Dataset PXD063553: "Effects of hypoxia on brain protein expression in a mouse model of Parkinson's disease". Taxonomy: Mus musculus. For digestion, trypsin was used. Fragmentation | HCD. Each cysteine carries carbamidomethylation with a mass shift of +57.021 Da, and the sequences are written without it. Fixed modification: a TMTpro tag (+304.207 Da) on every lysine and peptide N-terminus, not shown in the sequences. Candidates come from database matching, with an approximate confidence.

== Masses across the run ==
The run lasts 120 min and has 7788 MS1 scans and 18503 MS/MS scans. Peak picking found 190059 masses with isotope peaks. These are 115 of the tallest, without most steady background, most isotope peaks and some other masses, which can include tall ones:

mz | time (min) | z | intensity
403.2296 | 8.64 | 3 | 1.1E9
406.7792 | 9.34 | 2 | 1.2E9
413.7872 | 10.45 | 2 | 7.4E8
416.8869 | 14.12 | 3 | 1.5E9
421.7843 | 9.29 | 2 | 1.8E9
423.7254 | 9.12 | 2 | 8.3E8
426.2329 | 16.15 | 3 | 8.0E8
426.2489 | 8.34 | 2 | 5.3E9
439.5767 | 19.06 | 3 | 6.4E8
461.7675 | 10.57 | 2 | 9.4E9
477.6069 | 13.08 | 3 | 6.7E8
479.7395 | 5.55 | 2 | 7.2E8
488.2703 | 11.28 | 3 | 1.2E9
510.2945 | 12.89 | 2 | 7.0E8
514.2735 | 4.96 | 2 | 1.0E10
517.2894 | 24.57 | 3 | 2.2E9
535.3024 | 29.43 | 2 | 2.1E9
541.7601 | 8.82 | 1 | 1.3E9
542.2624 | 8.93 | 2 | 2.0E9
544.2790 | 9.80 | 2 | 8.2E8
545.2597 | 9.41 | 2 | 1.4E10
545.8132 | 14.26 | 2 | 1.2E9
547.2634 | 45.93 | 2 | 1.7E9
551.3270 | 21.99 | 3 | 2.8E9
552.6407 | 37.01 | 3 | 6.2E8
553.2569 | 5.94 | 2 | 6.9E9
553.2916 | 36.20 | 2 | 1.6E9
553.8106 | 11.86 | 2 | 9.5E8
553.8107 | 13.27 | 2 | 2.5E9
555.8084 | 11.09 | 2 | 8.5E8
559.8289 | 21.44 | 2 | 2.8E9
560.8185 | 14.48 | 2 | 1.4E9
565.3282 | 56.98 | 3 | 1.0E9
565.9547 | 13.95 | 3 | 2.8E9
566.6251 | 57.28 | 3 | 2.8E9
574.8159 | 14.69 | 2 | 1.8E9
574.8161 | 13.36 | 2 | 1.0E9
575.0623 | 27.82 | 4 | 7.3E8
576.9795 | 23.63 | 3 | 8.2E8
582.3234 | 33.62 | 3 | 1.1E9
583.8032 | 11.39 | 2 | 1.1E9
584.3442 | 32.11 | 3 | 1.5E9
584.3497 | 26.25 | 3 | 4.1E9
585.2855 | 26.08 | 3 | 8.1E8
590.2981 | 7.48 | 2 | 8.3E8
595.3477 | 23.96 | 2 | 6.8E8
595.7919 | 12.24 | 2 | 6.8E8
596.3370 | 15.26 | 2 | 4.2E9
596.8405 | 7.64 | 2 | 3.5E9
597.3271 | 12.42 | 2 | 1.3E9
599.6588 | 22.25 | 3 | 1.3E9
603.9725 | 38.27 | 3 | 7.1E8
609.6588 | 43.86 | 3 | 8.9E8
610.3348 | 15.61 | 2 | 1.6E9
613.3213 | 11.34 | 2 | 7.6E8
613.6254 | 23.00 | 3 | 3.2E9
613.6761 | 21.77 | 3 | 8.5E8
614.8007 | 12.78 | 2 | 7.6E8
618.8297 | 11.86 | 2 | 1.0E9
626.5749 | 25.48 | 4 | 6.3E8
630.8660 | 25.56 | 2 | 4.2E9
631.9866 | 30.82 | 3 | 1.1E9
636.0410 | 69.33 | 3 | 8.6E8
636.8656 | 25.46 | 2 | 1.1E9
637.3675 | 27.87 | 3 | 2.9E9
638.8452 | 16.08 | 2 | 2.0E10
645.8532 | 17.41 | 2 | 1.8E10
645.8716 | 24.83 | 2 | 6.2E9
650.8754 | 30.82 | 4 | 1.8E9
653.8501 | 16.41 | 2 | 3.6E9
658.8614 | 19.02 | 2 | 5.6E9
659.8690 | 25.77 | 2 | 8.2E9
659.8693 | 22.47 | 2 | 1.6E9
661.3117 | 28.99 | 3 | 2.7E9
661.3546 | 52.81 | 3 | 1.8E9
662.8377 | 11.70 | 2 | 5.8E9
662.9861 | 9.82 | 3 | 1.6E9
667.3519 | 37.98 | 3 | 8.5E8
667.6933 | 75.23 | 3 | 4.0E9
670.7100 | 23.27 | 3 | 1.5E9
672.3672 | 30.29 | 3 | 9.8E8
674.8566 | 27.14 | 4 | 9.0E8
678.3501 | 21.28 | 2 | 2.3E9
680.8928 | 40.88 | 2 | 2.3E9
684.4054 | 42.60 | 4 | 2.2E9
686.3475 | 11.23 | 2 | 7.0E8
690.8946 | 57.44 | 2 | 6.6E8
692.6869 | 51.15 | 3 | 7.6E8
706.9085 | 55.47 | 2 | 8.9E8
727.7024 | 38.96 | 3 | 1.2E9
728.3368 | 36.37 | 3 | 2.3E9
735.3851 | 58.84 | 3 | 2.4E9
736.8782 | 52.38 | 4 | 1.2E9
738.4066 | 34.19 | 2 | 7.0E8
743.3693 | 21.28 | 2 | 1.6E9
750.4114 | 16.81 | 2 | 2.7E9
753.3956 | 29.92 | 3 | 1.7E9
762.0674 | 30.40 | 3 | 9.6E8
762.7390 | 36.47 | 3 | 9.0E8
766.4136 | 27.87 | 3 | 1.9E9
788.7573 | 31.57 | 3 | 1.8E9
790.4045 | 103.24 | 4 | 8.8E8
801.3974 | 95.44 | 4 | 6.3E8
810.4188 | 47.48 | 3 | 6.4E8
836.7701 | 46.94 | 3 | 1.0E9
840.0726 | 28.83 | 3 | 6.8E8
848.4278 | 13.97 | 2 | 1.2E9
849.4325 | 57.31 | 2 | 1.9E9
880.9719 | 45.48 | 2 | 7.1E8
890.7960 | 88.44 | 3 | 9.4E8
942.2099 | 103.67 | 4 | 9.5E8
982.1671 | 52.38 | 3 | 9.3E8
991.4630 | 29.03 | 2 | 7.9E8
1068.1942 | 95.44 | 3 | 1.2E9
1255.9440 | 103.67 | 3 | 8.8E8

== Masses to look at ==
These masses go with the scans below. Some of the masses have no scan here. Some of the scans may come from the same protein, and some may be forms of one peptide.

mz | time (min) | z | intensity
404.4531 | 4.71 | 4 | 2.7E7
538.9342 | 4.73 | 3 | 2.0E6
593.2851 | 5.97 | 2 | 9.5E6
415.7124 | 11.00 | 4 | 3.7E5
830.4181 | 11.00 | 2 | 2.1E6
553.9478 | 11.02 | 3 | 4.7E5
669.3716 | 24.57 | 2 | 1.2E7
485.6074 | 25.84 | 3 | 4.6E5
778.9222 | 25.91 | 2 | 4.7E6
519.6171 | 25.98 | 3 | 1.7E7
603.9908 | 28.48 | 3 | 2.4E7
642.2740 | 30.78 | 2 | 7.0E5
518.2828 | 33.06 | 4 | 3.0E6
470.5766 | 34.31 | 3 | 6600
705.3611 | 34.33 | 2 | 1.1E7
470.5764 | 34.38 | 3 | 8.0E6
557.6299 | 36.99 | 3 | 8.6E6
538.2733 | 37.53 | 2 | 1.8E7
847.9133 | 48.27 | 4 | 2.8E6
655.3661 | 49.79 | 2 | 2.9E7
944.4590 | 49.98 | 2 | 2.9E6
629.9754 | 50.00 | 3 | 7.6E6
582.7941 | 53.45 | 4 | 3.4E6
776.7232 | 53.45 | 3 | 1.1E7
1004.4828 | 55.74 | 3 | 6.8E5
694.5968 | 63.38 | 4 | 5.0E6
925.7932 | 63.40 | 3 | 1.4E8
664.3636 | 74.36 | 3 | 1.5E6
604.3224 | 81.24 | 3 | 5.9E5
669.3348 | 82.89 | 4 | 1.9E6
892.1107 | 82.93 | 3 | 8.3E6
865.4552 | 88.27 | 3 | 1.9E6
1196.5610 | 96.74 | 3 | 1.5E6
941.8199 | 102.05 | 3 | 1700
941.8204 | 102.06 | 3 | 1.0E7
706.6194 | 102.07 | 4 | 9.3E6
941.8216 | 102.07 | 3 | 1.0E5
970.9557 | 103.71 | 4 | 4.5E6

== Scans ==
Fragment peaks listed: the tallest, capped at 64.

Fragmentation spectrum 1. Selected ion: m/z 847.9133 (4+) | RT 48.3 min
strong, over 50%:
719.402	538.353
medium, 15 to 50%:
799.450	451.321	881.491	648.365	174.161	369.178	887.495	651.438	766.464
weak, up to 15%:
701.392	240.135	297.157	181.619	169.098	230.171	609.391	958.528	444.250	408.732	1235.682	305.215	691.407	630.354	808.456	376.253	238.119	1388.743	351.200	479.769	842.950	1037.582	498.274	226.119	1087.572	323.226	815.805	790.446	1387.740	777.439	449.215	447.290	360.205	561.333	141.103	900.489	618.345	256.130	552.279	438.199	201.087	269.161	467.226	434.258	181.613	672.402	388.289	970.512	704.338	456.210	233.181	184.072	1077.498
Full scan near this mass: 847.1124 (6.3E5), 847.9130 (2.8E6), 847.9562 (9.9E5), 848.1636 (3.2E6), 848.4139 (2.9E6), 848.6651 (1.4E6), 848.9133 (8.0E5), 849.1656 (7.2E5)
Candidate sequences:
1. AAGGSAPAAES[Phospho]CPSAPAGASTPTGVDDLSK, 40%
2. AAGGSAPAAESCPSAPAGAST[Phospho]PTGVDDLSK, 20%
3. AAGGSAPAAESCPS[Phospho]APAGASTPTGVDDLSK, 20%
4. AAGGSAPAAESCPSAPAGAS[Phospho]TPTGVDDLSK, 15%
The peaks do not settle the modification site.
Marked peaks under the best match: 141.10 = AP-28 internal | 169.10 = AP internal | 201.09 = AE internal | 226.12 = PAG internal | 238.12 = SAP-18 internal | 240.14 = APA internal | 256.13 = SAP internal | 297.16 = APAG internal | 305.22 = intact tag | 369.18 = PAAE internal | 376.25 = b1 | 447.29 = b2 | 451.32 = y1 | 538.35 = y2 | 561.33 = b4 | 618.35 = y9^2 | 630.35 = b5-18 | 648.37 = b5 | 651.44 = y3 | 691.41 = a6 | 701.39 = b6-18 | 719.40 = b6 | 766.46 = y4 | 881.49 = y5 | 887.50 = b8 | 958.53 = b9 | 1037.58 = y7 | 1087.57 = b10 | 1235.68 = y9

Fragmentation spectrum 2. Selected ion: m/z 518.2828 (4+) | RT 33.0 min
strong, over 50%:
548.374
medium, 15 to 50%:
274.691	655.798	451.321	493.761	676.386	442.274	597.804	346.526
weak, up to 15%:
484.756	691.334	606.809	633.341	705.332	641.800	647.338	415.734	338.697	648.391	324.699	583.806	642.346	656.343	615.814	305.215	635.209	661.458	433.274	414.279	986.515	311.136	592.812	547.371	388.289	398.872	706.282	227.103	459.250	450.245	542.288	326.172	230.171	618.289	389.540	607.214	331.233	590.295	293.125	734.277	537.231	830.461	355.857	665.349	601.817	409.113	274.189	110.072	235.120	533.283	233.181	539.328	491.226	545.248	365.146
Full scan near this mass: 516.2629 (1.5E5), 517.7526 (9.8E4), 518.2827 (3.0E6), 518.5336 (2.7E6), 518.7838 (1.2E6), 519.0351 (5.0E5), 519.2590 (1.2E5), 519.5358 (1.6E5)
Candidate sequences:
1. HPHPGSS[Phospho]PEVLPK, 75%
2. HPHPGS[Phospho]SPEVLPK, 20%
The peaks do not settle the modification site.
Marked peaks under the best match: 110.07 = imm(H) | 227.10 = PE internal | 235.12 = PH internal | 274.69 = y2^2 | 305.22 = intact tag | 326.17 = PEV internal | 331.23 = y3^2 | 338.70 = b3^2 | 409.11 = PGSS[Phospho] internal | 414.28 = a1 | 415.73 = b5^2 | 442.27 = b1 | 450.25 = b6-18^2 | 451.32 = y1 | 459.25 = b6^2 | 493.76 = b7-98^2 | 539.33 = b2 | 542.29 = b8-98^2 | 548.37 = y2 | 606.81 = b9-98^2 | 635.21 = PGSS[Phospho]PE internal | 648.39 = a3 | 655.80 = b9^2 | 656.34 = b10-98^2 | 661.46 = y3 | 676.39 = b3 | 705.33 = b10^2 | 830.46 = b5 | 986.52 = b7-98

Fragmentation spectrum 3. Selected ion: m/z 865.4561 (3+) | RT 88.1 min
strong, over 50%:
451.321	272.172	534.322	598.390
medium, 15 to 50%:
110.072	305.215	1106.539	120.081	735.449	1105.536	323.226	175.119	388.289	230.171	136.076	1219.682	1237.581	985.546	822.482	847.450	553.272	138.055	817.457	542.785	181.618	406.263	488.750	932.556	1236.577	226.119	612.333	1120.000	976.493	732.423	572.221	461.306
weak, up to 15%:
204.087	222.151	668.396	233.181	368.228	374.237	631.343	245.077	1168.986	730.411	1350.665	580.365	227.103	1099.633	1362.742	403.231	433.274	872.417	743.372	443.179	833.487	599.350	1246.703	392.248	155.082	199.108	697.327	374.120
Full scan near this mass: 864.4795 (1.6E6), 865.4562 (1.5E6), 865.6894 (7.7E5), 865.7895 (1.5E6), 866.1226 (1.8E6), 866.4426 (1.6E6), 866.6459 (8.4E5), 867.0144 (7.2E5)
Candidate sequences:
1. TQPTDEEMLFIYSHFK, 99%
Marked peaks: 110.07 = imm(H) | 120.08 = imm(F) | 136.08 = imm(Y) | 199.11 = PT internal | 226.12 = QP internal | 245.08 = DE internal | 305.22 = intact tag | 368.23 = y3^2 | 374.12 = DEE internal | 403.23 = y4-17^2 | 406.26 = b1 | 443.18 = PTDE internal | 451.32 = y1 | 534.32 = b2 | 572.22 = PTDEE internal | 598.39 = y2 | 732.42 = b4 | 735.45 = y3 | 822.48 = y4 | 847.45 = b5 | 976.49 = b6 | 985.55 = y5 | 1105.54 = b7 | 1106.54 = b7 iso1 | 1236.58 = b8

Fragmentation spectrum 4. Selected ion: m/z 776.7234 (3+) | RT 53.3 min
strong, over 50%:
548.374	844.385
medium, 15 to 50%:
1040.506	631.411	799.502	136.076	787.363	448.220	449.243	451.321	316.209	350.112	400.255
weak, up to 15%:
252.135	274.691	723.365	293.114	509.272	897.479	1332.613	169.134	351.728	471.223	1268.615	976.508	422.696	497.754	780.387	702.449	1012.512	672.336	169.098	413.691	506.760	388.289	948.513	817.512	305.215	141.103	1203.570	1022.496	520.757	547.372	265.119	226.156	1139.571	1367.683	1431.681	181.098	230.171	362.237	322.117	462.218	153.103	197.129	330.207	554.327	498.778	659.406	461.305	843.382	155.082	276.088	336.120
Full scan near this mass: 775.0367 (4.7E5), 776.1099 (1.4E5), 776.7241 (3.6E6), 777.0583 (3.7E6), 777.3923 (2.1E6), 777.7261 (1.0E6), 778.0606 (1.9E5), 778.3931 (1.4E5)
Candidate sequences:
1. GM[Oxidation]YDGPVYEVPAT[Phospho]PK, 99%
Marked peaks: 136.08 = imm(Y) | 141.10 = PA-28 internal | 155.08 = GP internal | 169.10 = PA internal | 169.13 = PV-28 internal | 197.13 = PV internal | 265.12 = YE-28 internal | 274.69 = y2^2 | 293.11 = YE internal | 305.22 = intact tag | 316.21 = y3-98^2 | 336.12 = YDG internal | 350.11 = PAT[Phospho] internal | 351.73 = y4-98^2 | 362.24 = b1 | 400.26 = y5-98^2 | 449.24 = y5^2 | 451.32 = y1 | 498.78 = y6^2 | 509.27 = b2 | 548.37 = y2 | 631.41 = y3-98 | 672.34 = b3 | 702.45 = y4-98 | 723.37 = b4-64 | 780.39 = b5-64 | 787.36 = b4 | 799.50 = y5-98 | 844.39 = b5 | 897.48 = y5 | 976.51 = b7-64 | 1012.51 = a7 | 1022.50 = b7-18 | 1040.51 = b7 | 1139.57 = b8-64 | 1203.57 = b8 | 1268.62 = b9-64 | 1332.61 = b9 | 1367.68 = b10-64 | 1431.68 = b10

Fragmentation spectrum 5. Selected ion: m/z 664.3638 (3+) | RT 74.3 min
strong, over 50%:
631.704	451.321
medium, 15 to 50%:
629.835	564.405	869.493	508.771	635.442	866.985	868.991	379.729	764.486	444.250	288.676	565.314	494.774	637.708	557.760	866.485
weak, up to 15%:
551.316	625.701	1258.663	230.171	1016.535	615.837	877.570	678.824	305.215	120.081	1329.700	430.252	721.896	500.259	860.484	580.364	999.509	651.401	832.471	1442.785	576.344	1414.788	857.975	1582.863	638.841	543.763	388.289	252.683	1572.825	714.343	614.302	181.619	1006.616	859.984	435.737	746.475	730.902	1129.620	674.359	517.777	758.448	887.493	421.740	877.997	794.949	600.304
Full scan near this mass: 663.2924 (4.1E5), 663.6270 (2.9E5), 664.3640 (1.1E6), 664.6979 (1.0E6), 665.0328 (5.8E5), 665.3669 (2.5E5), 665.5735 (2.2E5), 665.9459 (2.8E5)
Candidate sequences:
1. RDLS[Phospho]EELEALK, 99%
Marked peaks: 288.68 = b2^2 | 305.22 = intact tag | 379.73 = b4-98^2 | 444.25 = b5-98^2 | 451.32 = y1 | 508.77 = b6-98^2 | 557.76 = b6^2 | 564.41 = y2 | 565.31 = b7-98^2 | 576.34 = b2 | 614.30 = b7^2 | 629.84 = b8-98^2 | 631.70 = prec-98^3 | 635.44 = y3 | 678.82 = b8^2 | 714.34 = b9^2 | 721.90 = b10-98^2 | 746.48 = y4-18 | 758.45 = b4-98 | 764.49 = y4 | 877.57 = y5 | 887.49 = b5-98 | 1006.62 = y6 | 1016.54 = b6-98 | 1129.62 = b7-98 | 1258.66 = b8-98 | 1329.70 = b9-98 | 1442.79 = b10-98

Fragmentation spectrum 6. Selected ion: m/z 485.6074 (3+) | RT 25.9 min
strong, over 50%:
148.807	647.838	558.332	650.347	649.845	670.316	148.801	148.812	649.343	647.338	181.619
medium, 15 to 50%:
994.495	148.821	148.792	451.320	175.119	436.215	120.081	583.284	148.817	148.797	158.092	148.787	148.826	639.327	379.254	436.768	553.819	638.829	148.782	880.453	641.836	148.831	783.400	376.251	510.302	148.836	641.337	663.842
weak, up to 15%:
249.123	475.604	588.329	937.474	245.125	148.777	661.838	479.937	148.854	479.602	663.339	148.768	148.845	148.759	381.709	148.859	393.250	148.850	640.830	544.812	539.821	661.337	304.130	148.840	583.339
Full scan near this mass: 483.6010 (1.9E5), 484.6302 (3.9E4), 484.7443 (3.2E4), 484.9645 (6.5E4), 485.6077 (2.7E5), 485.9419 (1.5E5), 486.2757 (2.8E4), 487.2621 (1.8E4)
Candidate sequences:
1. RGGPISFSSSR, 99%
Marked peaks: 120.08 = imm(F) | 158.09 = y1-17 | 175.12 = y1 | 245.13 = y2-17 | 393.25 = b5^2 | 436.22 = y4 | 436.77 = b6^2 | 479.60 = prec-18^3 | 479.94 = prec-18^3 iso1 | 510.30 = b7^2 | 544.81 = b8-18^2 | 553.82 = b8^2 | 558.33 = b3-17 | 583.28 = y5 | 588.33 = b9-18^2 | 670.32 = y6 | 783.40 = y7 | 880.45 = y8 | 937.47 = y9 | 994.50 = y10

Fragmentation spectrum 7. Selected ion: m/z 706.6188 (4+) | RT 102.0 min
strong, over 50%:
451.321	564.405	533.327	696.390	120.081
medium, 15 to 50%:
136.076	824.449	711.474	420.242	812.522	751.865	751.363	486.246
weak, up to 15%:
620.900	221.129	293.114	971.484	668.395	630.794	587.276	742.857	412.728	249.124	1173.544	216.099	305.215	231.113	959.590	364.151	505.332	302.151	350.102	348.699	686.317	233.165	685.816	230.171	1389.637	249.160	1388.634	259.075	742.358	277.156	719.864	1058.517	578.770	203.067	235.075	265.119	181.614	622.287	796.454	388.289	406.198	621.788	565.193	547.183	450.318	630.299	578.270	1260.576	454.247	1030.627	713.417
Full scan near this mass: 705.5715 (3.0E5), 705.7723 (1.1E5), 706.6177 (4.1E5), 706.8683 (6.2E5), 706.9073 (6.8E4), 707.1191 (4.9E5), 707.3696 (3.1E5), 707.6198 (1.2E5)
Candidate sequences:
1. DLYQM[Oxidation]SDSQLYEAFTFLK, 99%
Marked peaks: 120.08 = imm(F) | 136.08 = imm(Y) | 203.07 = SD internal | 216.10 = SQ internal | 221.13 = FT-28 internal | 231.11 = FT-18 internal | 235.08 = M[Oxidation]S internal | 249.12 = FT internal | 249.16 = LY-28 internal | 265.12 = YE-28 internal | 277.16 = LY internal | 293.11 = YE internal | 305.22 = intact tag | 350.10 = M[Oxidation]SD internal | 364.15 = YEA internal | 406.20 = LYE internal | 420.24 = b1 | 451.32 = y1 | 505.33 = a2 | 533.33 = b2 | 564.41 = y2 | 668.40 = a3 | 696.39 = b3 | 711.47 = y3 | 796.45 = a4 | 812.52 = y4 | 824.45 = b4 | 959.59 = y5 | 971.48 = b5 | 1030.63 = y6 | 1058.52 = b6 | 1173.54 = b7 | 1260.58 = b8 | 1388.63 = b9 | 1389.64 = b9 iso1

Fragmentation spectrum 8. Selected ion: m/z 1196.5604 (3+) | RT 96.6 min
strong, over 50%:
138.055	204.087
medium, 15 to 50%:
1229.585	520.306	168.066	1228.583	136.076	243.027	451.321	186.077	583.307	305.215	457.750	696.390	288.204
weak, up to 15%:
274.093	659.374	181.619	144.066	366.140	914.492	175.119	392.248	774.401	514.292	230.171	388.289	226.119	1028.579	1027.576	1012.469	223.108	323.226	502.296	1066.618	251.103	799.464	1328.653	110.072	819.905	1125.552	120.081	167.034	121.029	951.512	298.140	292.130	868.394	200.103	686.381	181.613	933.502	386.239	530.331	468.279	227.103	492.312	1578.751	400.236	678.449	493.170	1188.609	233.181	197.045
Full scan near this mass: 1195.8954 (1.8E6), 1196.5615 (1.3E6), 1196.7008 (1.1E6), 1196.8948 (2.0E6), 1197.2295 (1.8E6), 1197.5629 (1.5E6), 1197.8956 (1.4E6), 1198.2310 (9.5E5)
Candidate sequences:
1. SQPS[Phospho]LDLCSYQALYSYVPQNDDELELR, 90%
Marked peaks: 136.08 = imm(Y) | 175.12 = y1 | 288.20 = y2 | 305.22 = intact tag | 392.25 = b1 | 492.31 = a2 | 493.17 = PS[Phospho]LD internal | 502.30 = b2-18 | 520.31 = b2 | 530.33 = y4 | 659.37 = y5 | 686.38 = b4-98 | 774.40 = y6 | 799.46 = b5-98 | 914.49 = b6-98 | 1012.47 = b6 | 1027.58 = b7-98 | 1028.58 = b7-98 iso1 | 1125.55 = b7 | 1228.58 = y10 | 1229.59 = y10 iso1

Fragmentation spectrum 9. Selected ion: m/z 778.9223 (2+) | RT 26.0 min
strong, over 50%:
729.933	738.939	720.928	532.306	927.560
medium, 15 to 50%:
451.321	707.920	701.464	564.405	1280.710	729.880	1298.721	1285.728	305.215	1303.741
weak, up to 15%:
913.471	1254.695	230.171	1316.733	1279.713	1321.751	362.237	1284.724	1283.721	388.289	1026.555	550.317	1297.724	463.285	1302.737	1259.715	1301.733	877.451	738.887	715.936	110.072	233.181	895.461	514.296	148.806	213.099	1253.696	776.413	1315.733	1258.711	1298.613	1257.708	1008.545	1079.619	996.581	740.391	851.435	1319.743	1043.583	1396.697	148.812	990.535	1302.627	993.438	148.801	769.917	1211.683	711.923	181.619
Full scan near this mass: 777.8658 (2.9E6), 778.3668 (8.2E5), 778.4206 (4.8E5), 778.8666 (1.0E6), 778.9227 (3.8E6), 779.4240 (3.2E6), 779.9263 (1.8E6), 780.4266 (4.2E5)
Candidate sequences:
1. GTS[Phospho]PEHLK, 99%
Marked peaks: 110.07 = imm(H) | 305.22 = intact tag | 362.24 = b1 | 451.32 = y1 | 463.29 = b2 | 532.31 = b3-98 | 564.41 = y2 | 701.46 = y3 | 729.93 = prec-98^2 | 769.92 = prec-18^2 | 895.46 = b6-98 | 927.56 = y5 | 993.44 = b6 | 996.58 = y6-98 | 1008.55 = b7-98

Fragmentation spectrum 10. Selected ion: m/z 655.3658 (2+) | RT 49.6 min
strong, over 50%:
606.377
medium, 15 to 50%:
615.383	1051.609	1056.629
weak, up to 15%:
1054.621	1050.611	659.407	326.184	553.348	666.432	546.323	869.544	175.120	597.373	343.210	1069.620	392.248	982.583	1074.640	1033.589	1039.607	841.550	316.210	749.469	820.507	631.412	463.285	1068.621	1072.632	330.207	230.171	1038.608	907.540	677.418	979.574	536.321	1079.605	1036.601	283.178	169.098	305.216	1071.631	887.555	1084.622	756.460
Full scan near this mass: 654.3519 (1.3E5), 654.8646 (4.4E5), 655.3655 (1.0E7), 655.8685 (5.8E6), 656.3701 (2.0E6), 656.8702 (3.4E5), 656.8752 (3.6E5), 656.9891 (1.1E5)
Candidate sequences:
1. SAT[Phospho]LPLPAR, 99%
Marked peaks: 169.10 = PA internal | 175.12 = y1 | 305.22 = intact tag | 326.18 = y3-17 | 343.21 = y3 | 392.25 = b1 | 463.29 = b2 | 536.32 = y5-17 | 546.32 = b3-98 | 553.35 = y5 | 606.38 = prec-98^2 | 659.41 = b4-98 | 666.43 = y6 | 749.47 = y7-98 | 756.46 = b5-98 | 820.51 = y8-98 | 869.54 = b6-98

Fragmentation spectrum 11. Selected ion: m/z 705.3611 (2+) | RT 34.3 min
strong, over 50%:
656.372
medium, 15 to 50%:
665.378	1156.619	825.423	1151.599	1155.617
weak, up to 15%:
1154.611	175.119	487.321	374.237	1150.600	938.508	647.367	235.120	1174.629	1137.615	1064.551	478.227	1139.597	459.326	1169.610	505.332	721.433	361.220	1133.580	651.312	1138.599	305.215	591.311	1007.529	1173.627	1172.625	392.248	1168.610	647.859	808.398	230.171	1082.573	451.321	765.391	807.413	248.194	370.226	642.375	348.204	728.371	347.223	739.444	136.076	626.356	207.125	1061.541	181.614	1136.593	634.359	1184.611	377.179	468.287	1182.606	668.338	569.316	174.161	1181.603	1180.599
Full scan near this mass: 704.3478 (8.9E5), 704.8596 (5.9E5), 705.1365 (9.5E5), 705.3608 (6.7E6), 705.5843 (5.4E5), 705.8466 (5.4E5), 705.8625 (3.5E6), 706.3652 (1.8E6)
Candidate sequences:
1. S[Phospho]IPHITSDR, 99%
Marked peaks: 175.12 = y1 | 207.13 = PH-28 internal | 235.12 = PH internal | 305.22 = intact tag | 348.20 = IPH internal | 361.22 = b4-98^2 | 377.18 = y3 | 468.29 = b6-98^2 | 478.23 = y4 | 487.32 = b2-98 | 569.32 = b8-98^2 | 591.31 = y5 | 651.31 = PHITSD internal | 656.37 = prec-98^2 | 721.43 = b4-98 | 728.37 = y6 | 807.41 = y7-18 | 808.40 = y7-17 | 825.42 = y7 | 938.51 = y8 | 1137.62 = b8-98

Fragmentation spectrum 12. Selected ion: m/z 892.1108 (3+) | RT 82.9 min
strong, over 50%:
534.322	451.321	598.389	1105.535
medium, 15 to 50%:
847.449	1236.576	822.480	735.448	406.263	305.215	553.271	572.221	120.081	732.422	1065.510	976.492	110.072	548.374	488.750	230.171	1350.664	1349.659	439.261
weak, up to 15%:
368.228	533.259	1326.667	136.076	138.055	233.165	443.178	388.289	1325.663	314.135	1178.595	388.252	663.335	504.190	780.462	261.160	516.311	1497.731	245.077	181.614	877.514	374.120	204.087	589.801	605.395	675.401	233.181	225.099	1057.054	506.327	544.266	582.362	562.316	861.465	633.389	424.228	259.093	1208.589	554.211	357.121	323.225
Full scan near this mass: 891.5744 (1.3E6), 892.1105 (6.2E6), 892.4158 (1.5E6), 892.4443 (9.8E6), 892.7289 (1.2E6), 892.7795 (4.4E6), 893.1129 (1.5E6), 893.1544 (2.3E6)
Compared with scan 3, this peptide measures about 79.96 Da heavier. Recurring here: that scan's b6, b7, b8, y1, y2, y3, y3^2 and y4. Shifted by that mass: scan 3's y5 to 1065.51.
Candidate sequences:
1. TQPTDEEMLFIY[Phospho]SHFK, 99%
Marked peaks: 110.07 = imm(H) | 120.08 = imm(F) | 136.08 = imm(Y) | 225.10 = SH internal | 233.17 = LF-28 internal | 245.08 = DE internal | 259.09 = EE internal | 261.16 = LF internal | 305.22 = intact tag | 314.14 = PTD internal | 357.12 = IY[Phospho] internal | 368.23 = y3^2 | 374.12 = DEE internal | 406.26 = b1 | 443.18 = PTDE internal | 451.32 = y1 | 504.19 = FIY[Phospho] internal | 506.33 = a2 | 516.31 = b2-18 | 533.26 = y5^2 | 534.32 = b2 | 572.22 = PTDEE internal | 589.80 = y6^2 | 598.39 = y2 | 663.34 = y7^2 | 732.42 = b4 | 735.45 = y3 | 822.48 = y4 | 847.45 = b5 | 976.49 = b6 | 1065.51 = y5 | 1105.54 = b7 | 1178.60 = y6 | 1208.59 = a8 | 1236.58 = b8 | 1325.66 = y7 | 1326.67 = y7 iso1 | 1349.66 = b9 | 1350.66 = b9 iso1

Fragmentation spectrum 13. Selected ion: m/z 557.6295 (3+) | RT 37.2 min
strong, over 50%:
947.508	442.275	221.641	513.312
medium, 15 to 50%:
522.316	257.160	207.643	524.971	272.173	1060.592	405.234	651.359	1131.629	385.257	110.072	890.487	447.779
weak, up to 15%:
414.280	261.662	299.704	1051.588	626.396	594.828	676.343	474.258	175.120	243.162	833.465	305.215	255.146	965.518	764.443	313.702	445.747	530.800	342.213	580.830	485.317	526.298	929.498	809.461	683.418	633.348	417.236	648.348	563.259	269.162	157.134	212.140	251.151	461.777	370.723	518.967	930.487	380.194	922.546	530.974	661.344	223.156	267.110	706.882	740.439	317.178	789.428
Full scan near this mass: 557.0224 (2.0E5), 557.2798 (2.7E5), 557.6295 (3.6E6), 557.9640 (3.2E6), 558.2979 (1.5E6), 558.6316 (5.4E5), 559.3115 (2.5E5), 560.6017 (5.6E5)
Candidate sequences:
1. HALGGS[Phospho]LEHLPR, 99%
Marked peaks: 110.07 = imm(H) | 175.12 = y1 | 221.64 = b1^2 | 223.16 = HL-28 internal | 251.15 = HL internal | 255.15 = y2-17 | 257.16 = b2^2 | 261.66 = y4^2 | 267.11 = EH internal | 272.17 = y2 | 305.22 = intact tag | 313.70 = b3^2 | 317.18 = y5-18^2 | 342.21 = b4^2 | 370.72 = b5^2 | 380.19 = LEH internal | 385.26 = y3 | 405.23 = b6-98^2 | 414.28 = a1 | 417.24 = y7-98^2 | 442.28 = b1 | 445.75 = y8-98^2 | 461.78 = b7-98^2 | 474.26 = y9-98^2 | 485.32 = a2 | 513.31 = b2 | 522.32 = y4 | 524.97 = prec-98^3 | 526.30 = b8-98^2 | 530.80 = y10-98^2 | 594.83 = b9-98^2 | 626.40 = b3 | 633.35 = y5-18 | 651.36 = y5 | 683.42 = b4 | 740.44 = b5 | 764.44 = y6 | 809.46 = b6-98 | 833.47 = y7-98 | 890.49 = y8-98 | 922.55 = b7-98 | 947.51 = y9-98 | 1051.59 = b8-98 | 1060.59 = y10-98 | 1131.63 = y11-98

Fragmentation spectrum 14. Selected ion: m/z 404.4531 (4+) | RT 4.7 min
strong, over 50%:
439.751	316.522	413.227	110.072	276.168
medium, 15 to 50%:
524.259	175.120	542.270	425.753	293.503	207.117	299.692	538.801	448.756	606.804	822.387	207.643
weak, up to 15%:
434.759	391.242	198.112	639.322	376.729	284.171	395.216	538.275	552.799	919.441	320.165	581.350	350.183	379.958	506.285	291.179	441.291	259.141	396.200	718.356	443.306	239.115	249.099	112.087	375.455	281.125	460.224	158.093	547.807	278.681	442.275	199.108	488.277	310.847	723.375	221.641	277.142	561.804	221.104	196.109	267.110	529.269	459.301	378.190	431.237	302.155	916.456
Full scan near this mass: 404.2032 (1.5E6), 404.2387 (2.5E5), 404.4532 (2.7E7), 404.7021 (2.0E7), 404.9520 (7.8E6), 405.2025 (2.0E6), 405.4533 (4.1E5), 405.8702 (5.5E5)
Candidate sequences:
1. HRPGGS[Phospho]PEHTR, 99%
Marked peaks: 110.07 = imm(H) | 112.09 = imm(R-17) | 158.09 = y1-17 | 175.12 = y1 | 198.11 = y3-18^2 | 207.12 = y3^2 | 221.10 = HT-18 internal | 221.64 = b1^2 | 239.12 = HT internal | 249.10 = EH-18 internal | 259.14 = y2-17 | 267.11 = EH internal | 276.17 = y2 | 291.18 = b2-17^2 | 299.69 = b2^2 | 320.17 = y5^2 | 376.73 = b4^2 | 379.96 = prec-98^4 | 395.22 = y3-18 | 396.20 = y3-17 | 413.23 = y3 | 439.75 = b6-98^2 | 442.28 = b1 | 460.22 = y9-98^2 | 488.28 = b7-98^2 | 524.26 = y4-18 | 538.28 = y10-98^2 | 542.27 = y4 | 552.80 = b8-98^2 | 581.35 = b2-17 | 639.32 = y5 | 822.39 = y8-98 | 919.44 = y9-98

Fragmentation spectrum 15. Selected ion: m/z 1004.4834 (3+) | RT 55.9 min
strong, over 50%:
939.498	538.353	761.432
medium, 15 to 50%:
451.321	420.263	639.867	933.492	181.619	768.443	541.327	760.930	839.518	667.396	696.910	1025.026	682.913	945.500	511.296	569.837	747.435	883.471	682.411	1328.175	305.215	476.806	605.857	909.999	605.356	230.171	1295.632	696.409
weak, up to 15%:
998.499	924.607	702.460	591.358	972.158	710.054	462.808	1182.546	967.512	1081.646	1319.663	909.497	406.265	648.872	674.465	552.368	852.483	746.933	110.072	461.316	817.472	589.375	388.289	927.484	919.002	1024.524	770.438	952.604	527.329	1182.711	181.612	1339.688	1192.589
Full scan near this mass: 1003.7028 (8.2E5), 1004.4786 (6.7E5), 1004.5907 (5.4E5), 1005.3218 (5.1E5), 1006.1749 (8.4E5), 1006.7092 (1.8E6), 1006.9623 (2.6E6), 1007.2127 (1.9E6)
Candidate sequences:
1. RQLHIEGAS[Phospho]LELS[Phospho]DDDTESK, 99%
Marked peaks: 110.07 = imm(H) | 305.22 = intact tag | 420.26 = b4^2 | 451.32 = y1 | 461.32 = b1 | 476.81 = b5^2 | 538.35 = y2 | 541.33 = b6^2 | 569.84 = b7^2 | 589.38 = b2 | 605.36 = b8^2 | 605.86 = b8^2 iso1 | 639.87 = b9-98^2 | 667.40 = y3 | 674.47 = a3 | 696.41 = b10-98^2 | 696.91 = b10-98^2 iso1 | 702.46 = b3 | 760.93 = b11-98^2 | 761.43 = b11-98^2 iso1 | 768.44 = y4 | 817.47 = b12-98^2 | 839.52 = b4 | 883.47 = y5 | 924.61 = a5 | 952.60 = b5 | 998.50 = y6 | 1081.65 = b6 | 1182.55 = y8-98 | 1295.63 = y9-98

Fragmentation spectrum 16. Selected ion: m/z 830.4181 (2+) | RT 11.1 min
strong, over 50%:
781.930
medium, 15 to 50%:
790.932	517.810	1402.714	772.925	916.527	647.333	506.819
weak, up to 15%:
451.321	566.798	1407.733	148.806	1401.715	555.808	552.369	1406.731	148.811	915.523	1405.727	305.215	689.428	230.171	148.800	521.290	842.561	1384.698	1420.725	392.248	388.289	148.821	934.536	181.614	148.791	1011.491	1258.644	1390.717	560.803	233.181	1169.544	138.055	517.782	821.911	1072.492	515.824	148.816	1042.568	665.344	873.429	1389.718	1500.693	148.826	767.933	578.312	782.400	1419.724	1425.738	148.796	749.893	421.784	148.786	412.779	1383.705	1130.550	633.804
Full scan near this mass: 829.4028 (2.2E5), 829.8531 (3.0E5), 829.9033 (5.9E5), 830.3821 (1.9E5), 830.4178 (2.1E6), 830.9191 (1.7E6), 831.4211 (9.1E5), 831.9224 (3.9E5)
Candidate sequences:
1. SEGS[Phospho]PEHTK, 90%
Marked peaks: 305.22 = intact tag | 392.25 = b1 | 451.32 = y1 | 521.29 = b2 | 552.37 = y2 | 578.31 = b3 | 647.33 = b4-98 | 689.43 = y3 | 821.91 = prec-17^2 | 873.43 = b6-98 | 915.52 = y5

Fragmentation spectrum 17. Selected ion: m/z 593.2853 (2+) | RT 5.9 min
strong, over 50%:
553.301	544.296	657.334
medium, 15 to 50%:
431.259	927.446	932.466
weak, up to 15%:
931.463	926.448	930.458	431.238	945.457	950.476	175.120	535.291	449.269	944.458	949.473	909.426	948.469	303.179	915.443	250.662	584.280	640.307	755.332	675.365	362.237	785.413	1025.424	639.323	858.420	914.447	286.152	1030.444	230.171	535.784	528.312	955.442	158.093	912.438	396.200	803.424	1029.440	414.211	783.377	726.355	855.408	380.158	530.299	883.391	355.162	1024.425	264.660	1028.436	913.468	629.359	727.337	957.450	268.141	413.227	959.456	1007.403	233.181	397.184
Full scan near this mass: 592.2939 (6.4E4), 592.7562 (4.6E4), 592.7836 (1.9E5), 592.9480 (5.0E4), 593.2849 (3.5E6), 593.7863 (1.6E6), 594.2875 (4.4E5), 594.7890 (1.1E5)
Candidate sequences:
1. GS[Phospho]PEQQR, 99%
Marked peaks: 158.09 = y1-17 | 175.12 = y1 | 286.15 = y2-17 | 303.18 = y2 | 355.16 = PEQ internal | 362.24 = b1 | 413.23 = y3-18 | 414.21 = y3-17 | 431.24 = y3 | 431.26 = b2-98 | 528.31 = b3-98 | 544.30 = prec-98^2 | 584.28 = prec-18^2 | 639.32 = y5-18 | 640.31 = y5-17 | 657.33 = y5 | 726.36 = y6-98 | 727.34 = a4 | 755.33 = b4 | 785.41 = b5-98 | 883.39 = b5 | 913.47 = b6-98

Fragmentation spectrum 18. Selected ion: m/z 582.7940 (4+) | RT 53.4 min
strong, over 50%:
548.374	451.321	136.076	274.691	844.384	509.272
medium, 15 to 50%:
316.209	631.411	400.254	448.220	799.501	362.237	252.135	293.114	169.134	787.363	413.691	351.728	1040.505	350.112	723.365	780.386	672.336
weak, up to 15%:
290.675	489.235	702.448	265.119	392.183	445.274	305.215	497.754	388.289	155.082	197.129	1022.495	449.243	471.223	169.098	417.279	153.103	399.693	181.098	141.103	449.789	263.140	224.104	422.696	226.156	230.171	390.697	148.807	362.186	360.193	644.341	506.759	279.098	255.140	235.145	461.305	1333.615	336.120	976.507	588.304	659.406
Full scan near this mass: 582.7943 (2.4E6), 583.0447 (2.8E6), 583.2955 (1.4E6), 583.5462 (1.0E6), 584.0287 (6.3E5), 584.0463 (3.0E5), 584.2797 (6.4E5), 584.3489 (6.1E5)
The same neutral mass as scan 4, at another charge and at about the same time. Shared peaks include scan 4's b3, b4, b5, b7, y1, y2, y2^2 and y5^2.
Candidate sequences:
1. GM[Oxidation]YDGPVYEVPAT[Phospho]PK, 99%
Marked peaks: 136.08 = imm(Y) | 141.10 = PA-28 internal | 155.08 = GP internal | 169.10 = PA internal | 169.13 = PV-28 internal | 197.13 = PV internal | 235.15 = VY-28 internal | 263.14 = VY internal | 265.12 = YE-28 internal | 274.69 = y2^2 | 279.10 = YD internal | 293.11 = YE internal | 305.22 = intact tag | 316.21 = y3-98^2 | 336.12 = YDG internal | 350.11 = PAT[Phospho] internal | 351.73 = y4-98^2 | 360.19 = PVY internal | 362.24 = b1 | 392.18 = VYE internal | 400.25 = y5-98^2 | 445.27 = b2-64 | 449.24 = y5^2 | 449.79 = y6-98^2 | 451.32 = y1 | 489.24 = PVYE internal | 509.27 = b2 | 548.37 = y2 | 588.30 = PVYEV internal | 631.41 = y3-98 | 644.34 = a3 | 672.34 = b3 | 702.45 = y4-98 | 723.37 = b4-64 | 780.39 = b5-64 | 787.36 = b4 | 799.50 = y5-98 | 844.38 = b5 | 976.51 = b7-64 | 1022.50 = b7-18 | 1040.51 = b7

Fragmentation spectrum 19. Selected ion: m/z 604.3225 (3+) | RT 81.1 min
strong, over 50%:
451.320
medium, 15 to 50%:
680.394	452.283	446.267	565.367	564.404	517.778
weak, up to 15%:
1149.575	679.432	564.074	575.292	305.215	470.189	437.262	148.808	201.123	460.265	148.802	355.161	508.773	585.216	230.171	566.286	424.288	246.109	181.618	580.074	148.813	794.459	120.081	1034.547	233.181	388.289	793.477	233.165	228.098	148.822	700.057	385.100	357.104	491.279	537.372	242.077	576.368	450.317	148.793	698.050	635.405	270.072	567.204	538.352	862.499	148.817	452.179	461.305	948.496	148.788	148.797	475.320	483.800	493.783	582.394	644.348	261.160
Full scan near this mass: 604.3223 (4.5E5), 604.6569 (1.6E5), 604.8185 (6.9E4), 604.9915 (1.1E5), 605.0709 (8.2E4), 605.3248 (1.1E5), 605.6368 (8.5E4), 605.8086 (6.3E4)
Candidate sequences:
1. FIDLS[Phospho]GDDIK, 99%
Marked peaks: 120.08 = imm(F) | 305.22 = intact tag | 424.29 = a1 | 451.32 = y1 | 452.28 = b1 | 537.37 = a2 | 564.40 = y2 | 565.37 = b2 | 566.29 = y7^2 | 679.43 = y3 | 680.39 = b3 | 793.48 = b4 | 794.46 = y4 | 862.50 = b5-98 | 1034.55 = b7-98 | 1149.58 = b8-98

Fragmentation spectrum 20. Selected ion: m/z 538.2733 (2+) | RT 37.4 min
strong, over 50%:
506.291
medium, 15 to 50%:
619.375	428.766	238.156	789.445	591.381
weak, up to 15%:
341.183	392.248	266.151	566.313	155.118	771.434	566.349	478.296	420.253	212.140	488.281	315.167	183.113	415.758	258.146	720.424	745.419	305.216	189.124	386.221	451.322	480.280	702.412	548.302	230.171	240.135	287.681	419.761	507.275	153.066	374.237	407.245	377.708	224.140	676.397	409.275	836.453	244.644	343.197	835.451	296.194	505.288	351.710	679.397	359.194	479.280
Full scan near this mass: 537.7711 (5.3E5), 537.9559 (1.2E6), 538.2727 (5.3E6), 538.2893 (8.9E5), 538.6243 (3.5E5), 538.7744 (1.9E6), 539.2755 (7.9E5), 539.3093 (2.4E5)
Candidate sequences:
1. SNITS[Phospho]LG, 98%
Marked peaks: 189.12 = y2 | 258.15 = y3-98 | 305.22 = intact tag | 359.19 = y4-98 | 392.25 = b1 | 478.30 = a2 | 488.28 = b2-18 | 506.29 = b2 | 591.38 = a3 | 619.38 = b3 | 702.41 = b4-18 | 720.42 = b4 | 789.45 = b5-98

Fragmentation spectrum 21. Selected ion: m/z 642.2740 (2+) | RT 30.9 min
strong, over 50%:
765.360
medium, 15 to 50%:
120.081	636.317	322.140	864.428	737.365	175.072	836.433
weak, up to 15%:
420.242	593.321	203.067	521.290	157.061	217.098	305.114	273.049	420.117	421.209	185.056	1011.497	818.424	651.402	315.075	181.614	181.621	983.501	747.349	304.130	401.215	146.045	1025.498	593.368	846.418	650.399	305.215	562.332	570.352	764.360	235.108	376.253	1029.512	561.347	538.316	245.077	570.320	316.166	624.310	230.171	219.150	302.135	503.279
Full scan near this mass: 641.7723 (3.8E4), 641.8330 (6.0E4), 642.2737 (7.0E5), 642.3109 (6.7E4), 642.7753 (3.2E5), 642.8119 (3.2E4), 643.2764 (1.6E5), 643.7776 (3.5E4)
Candidate sequences:
1. DTDEVFS[Phospho]S, 85%
2. DTDEVFSS[Phospho], 15%
The peaks do not settle the modification site.
Marked peaks under the best match: 120.08 = imm(F) | 175.07 = y2-98 | 245.08 = DE internal | 273.05 = y2 | 305.22 = intact tag | 315.08 = FS[Phospho] internal | 322.14 = y3-98 | 420.12 = y3 | 420.24 = b1 | 421.21 = y4-98 | 503.28 = b2-18 | 521.29 = b2 | 636.32 = b3 | 737.37 = a4 | 747.35 = b4-18 | 765.36 = b4 | 836.43 = a5 | 846.42 = b5-18 | 864.43 = b5 | 983.50 = a6 | 1011.50 = b6

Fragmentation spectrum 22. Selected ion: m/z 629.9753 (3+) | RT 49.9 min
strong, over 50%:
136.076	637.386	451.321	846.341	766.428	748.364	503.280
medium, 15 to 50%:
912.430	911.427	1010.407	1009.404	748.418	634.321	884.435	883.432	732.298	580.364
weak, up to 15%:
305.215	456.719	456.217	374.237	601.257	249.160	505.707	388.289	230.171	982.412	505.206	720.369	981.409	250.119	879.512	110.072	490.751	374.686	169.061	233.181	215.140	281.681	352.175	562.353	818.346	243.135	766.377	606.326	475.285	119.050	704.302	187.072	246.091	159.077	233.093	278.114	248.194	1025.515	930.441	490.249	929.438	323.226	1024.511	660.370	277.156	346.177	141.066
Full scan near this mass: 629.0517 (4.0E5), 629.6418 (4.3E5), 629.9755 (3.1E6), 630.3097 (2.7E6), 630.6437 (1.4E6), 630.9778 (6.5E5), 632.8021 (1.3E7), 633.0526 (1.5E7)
Candidate sequences:
1. S[Phospho]EMNYIEGEK, 99%
Marked peaks: 136.08 = imm(Y) | 159.08 = EG-28 internal | 169.06 = EG-18 internal | 187.07 = EG internal | 215.14 = IE-28 internal | 243.14 = IE internal | 246.09 = MN internal | 249.16 = YI-28 internal | 250.12 = NY-28 internal | 277.16 = YI internal | 278.11 = NY internal | 281.68 = y2-18^2 | 305.22 = intact tag | 451.32 = y1 | 503.28 = b2-98 | 562.35 = y2-18 | 580.36 = y2 | 601.26 = b2 | 634.32 = b3-98 | 637.39 = y3 | 704.30 = a3 | 732.30 = b3 | 748.36 = b4-98 | 748.42 = y4-18 | 766.43 = y4 | 818.35 = a4 | 846.34 = b4 | 879.51 = y5 | 911.43 = b5-98 | 981.41 = a5 | 982.41 = a5 iso1 | 1009.40 = b5 | 1010.41 = b5 iso1 | 1024.51 = b6-98 | 1025.52 = b6-98 iso1

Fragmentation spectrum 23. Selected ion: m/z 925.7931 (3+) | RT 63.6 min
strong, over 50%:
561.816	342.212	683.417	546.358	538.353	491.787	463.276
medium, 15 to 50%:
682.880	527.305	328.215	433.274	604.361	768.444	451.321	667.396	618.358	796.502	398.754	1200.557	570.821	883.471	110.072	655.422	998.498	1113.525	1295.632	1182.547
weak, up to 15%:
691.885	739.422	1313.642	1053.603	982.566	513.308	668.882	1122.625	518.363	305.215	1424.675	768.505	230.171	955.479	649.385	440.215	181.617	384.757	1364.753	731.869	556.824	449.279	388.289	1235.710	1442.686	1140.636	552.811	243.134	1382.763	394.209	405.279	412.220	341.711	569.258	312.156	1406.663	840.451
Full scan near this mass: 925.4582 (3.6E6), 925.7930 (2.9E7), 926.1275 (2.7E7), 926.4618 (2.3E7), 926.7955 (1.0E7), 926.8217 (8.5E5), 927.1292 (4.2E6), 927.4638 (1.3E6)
Compared with scan 15, this peptide measures about 236.07 Da lighter. Shared peaks include scan 15's y1, y2, y3, y4, y5 and y6.
Candidate sequences:
1. QLHIEGAS[Phospho]LELSDDDTESK, 95%
Marked peaks: 110.07 = imm(H) | 243.13 = IE internal | 305.22 = intact tag | 342.21 = b3^2 | 398.75 = b4^2 | 405.28 = a1 | 433.27 = b1 | 451.32 = y1 | 463.28 = b5^2 | 491.79 = b6^2 | 518.36 = a2 | 527.31 = b7^2 | 538.35 = y2 | 546.36 = b2 | 561.82 = b8-98^2 | 618.36 = b9-98^2 | 649.39 = y3-18 | 655.42 = a3 | 667.40 = y3 | 682.88 = b10-98^2 | 683.42 = b3 | 731.87 = b10^2 | 739.42 = b11-98^2 | 768.44 = y4 | 768.51 = a4 | 796.50 = b4 | 840.45 = b13-98^2 | 883.47 = y5 | 955.48 = b15-98^2 | 982.57 = b6 | 998.50 = y6 | 1053.60 = b7 | 1113.53 = y7 | 1122.63 = b8-98 | 1182.55 = y8-18 | 1200.56 = y8 | 1235.71 = b9-98 | 1295.63 = y9-18 | 1313.64 = y9 | 1364.75 = b10-98 | 1424.68 = y10-18 | 1442.69 = y10

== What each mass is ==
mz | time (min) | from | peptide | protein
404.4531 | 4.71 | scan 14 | HRPGGS[Phospho]PEHTR | Ccdc85a
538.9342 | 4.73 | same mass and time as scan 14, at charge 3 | HRPGGS[Phospho]PEHTR | Ccdc85a
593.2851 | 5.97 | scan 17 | GS[Phospho]PEQQR | Ccdc85a
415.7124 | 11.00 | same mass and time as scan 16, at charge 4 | SEGS[Phospho]PEHTK | Ccdc85a
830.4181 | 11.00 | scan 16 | SEGS[Phospho]PEHTK | Ccdc85a
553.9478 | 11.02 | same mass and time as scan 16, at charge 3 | SEGS[Phospho]PEHTK | Ccdc85a
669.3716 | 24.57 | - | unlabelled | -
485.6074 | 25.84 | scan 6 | RGGPISFSSSR | Myh10
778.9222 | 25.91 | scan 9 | GTS[Phospho]PEHLK | Ccdc85a
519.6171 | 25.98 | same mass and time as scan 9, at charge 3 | GTS[Phospho]PEHLK | Ccdc85a
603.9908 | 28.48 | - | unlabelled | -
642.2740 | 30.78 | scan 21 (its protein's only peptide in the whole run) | DTDEVFS[Phospho]S (site uncertain) | Nos1 (rests on one peptide)
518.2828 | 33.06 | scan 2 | HPHPGSS[Phospho]PEVLPK (site uncertain) | Ccdc85a
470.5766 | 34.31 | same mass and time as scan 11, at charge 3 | S[Phospho]IPHITSDR | Crmp1
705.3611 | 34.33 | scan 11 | S[Phospho]IPHITSDR | Crmp1
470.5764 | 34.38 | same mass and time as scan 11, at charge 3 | S[Phospho]IPHITSDR | Crmp1
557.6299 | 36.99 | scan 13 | HALGGS[Phospho]LEHLPR | Ccdc85a
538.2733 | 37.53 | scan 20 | SNITS[Phospho]LG | Crmp1
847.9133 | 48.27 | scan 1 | AAGGSAPAAES[Phospho]CPSAPAGASTPTGVDDLSK (site uncertain) | Ccdc85a
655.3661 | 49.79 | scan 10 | SAT[Phospho]LPLPAR | Sorbs1
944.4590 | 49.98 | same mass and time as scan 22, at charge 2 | S[Phospho]EMNYIEGEK | Sorbs1
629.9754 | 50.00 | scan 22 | S[Phospho]EMNYIEGEK | Sorbs1
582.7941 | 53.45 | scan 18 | GM[Oxidation]YDGPVYEVPAT[Phospho]PK | Crmp1
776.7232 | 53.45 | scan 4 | GM[Oxidation]YDGPVYEVPAT[Phospho]PK | Crmp1
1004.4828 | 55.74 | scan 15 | RQLHIEGAS[Phospho]LELS[Phospho]DDDTESK | Myh10
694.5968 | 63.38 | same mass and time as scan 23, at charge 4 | QLHIEGAS[Phospho]LELSDDDTESK | Myh10
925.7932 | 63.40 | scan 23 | QLHIEGAS[Phospho]LELSDDDTESK | Myh10
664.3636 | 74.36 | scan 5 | RDLS[Phospho]EELEALK | Myh10
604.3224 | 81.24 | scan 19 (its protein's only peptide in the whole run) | FIDLS[Phospho]GDDIK | Syndig1 (rests on one peptide)
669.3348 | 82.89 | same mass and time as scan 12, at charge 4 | TQPTDEEMLFIY[Phospho]SHFK | Dbi
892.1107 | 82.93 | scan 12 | TQPTDEEMLFIY[Phospho]SHFK | Dbi
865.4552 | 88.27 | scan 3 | TQPTDEEMLFIYSHFK | Dbi
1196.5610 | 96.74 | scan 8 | SQPS[Phospho]LDLCSYQALYSYVPQNDDELELR | Sorbs1
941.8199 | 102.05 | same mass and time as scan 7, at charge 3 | DLYQM[Oxidation]SDSQLYEAFTFLK | Crmp1
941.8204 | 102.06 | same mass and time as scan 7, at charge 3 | DLYQM[Oxidation]SDSQLYEAFTFLK | Crmp1
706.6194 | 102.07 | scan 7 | DLYQM[Oxidation]SDSQLYEAFTFLK | Crmp1
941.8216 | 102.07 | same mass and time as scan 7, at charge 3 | DLYQM[Oxidation]SDSQLYEAFTFLK | Crmp1
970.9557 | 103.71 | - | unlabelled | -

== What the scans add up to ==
- Scans 1, 2, 9, 13, 14, 16 and 17: 7 peptides of Coiled-coil domain-containing protein 85A (Ccdc85a, Q5SP85). These scans cover residues 4-33, 237-245, 283-302, 315-325, 337-348 and 351-358 of its 500 residues.
- Scans 4, 7, 11, 18 and 20: 4 peptides of Dihydropyrimidinase-related protein 1 (Crmp1, P97427). These scans cover residues 8-16, 172-189, 497-511 and 566-572 of its 572 residues.
- Scans 5, 6, 15 and 23: 4 peptides of Myosin-10 (Myh10, Q61879). These scans cover residues 1142-1152, 1930-1940 and 1944-1963 of its 1976 residues.
- Scans 8, 10 and 22: 3 peptides of Sorbin and SH3 domain-containing protein 1 (Sorbs1, Q62417). These scans cover residues 270-279, 284-292 and 1225-1251 of its 1290 residues.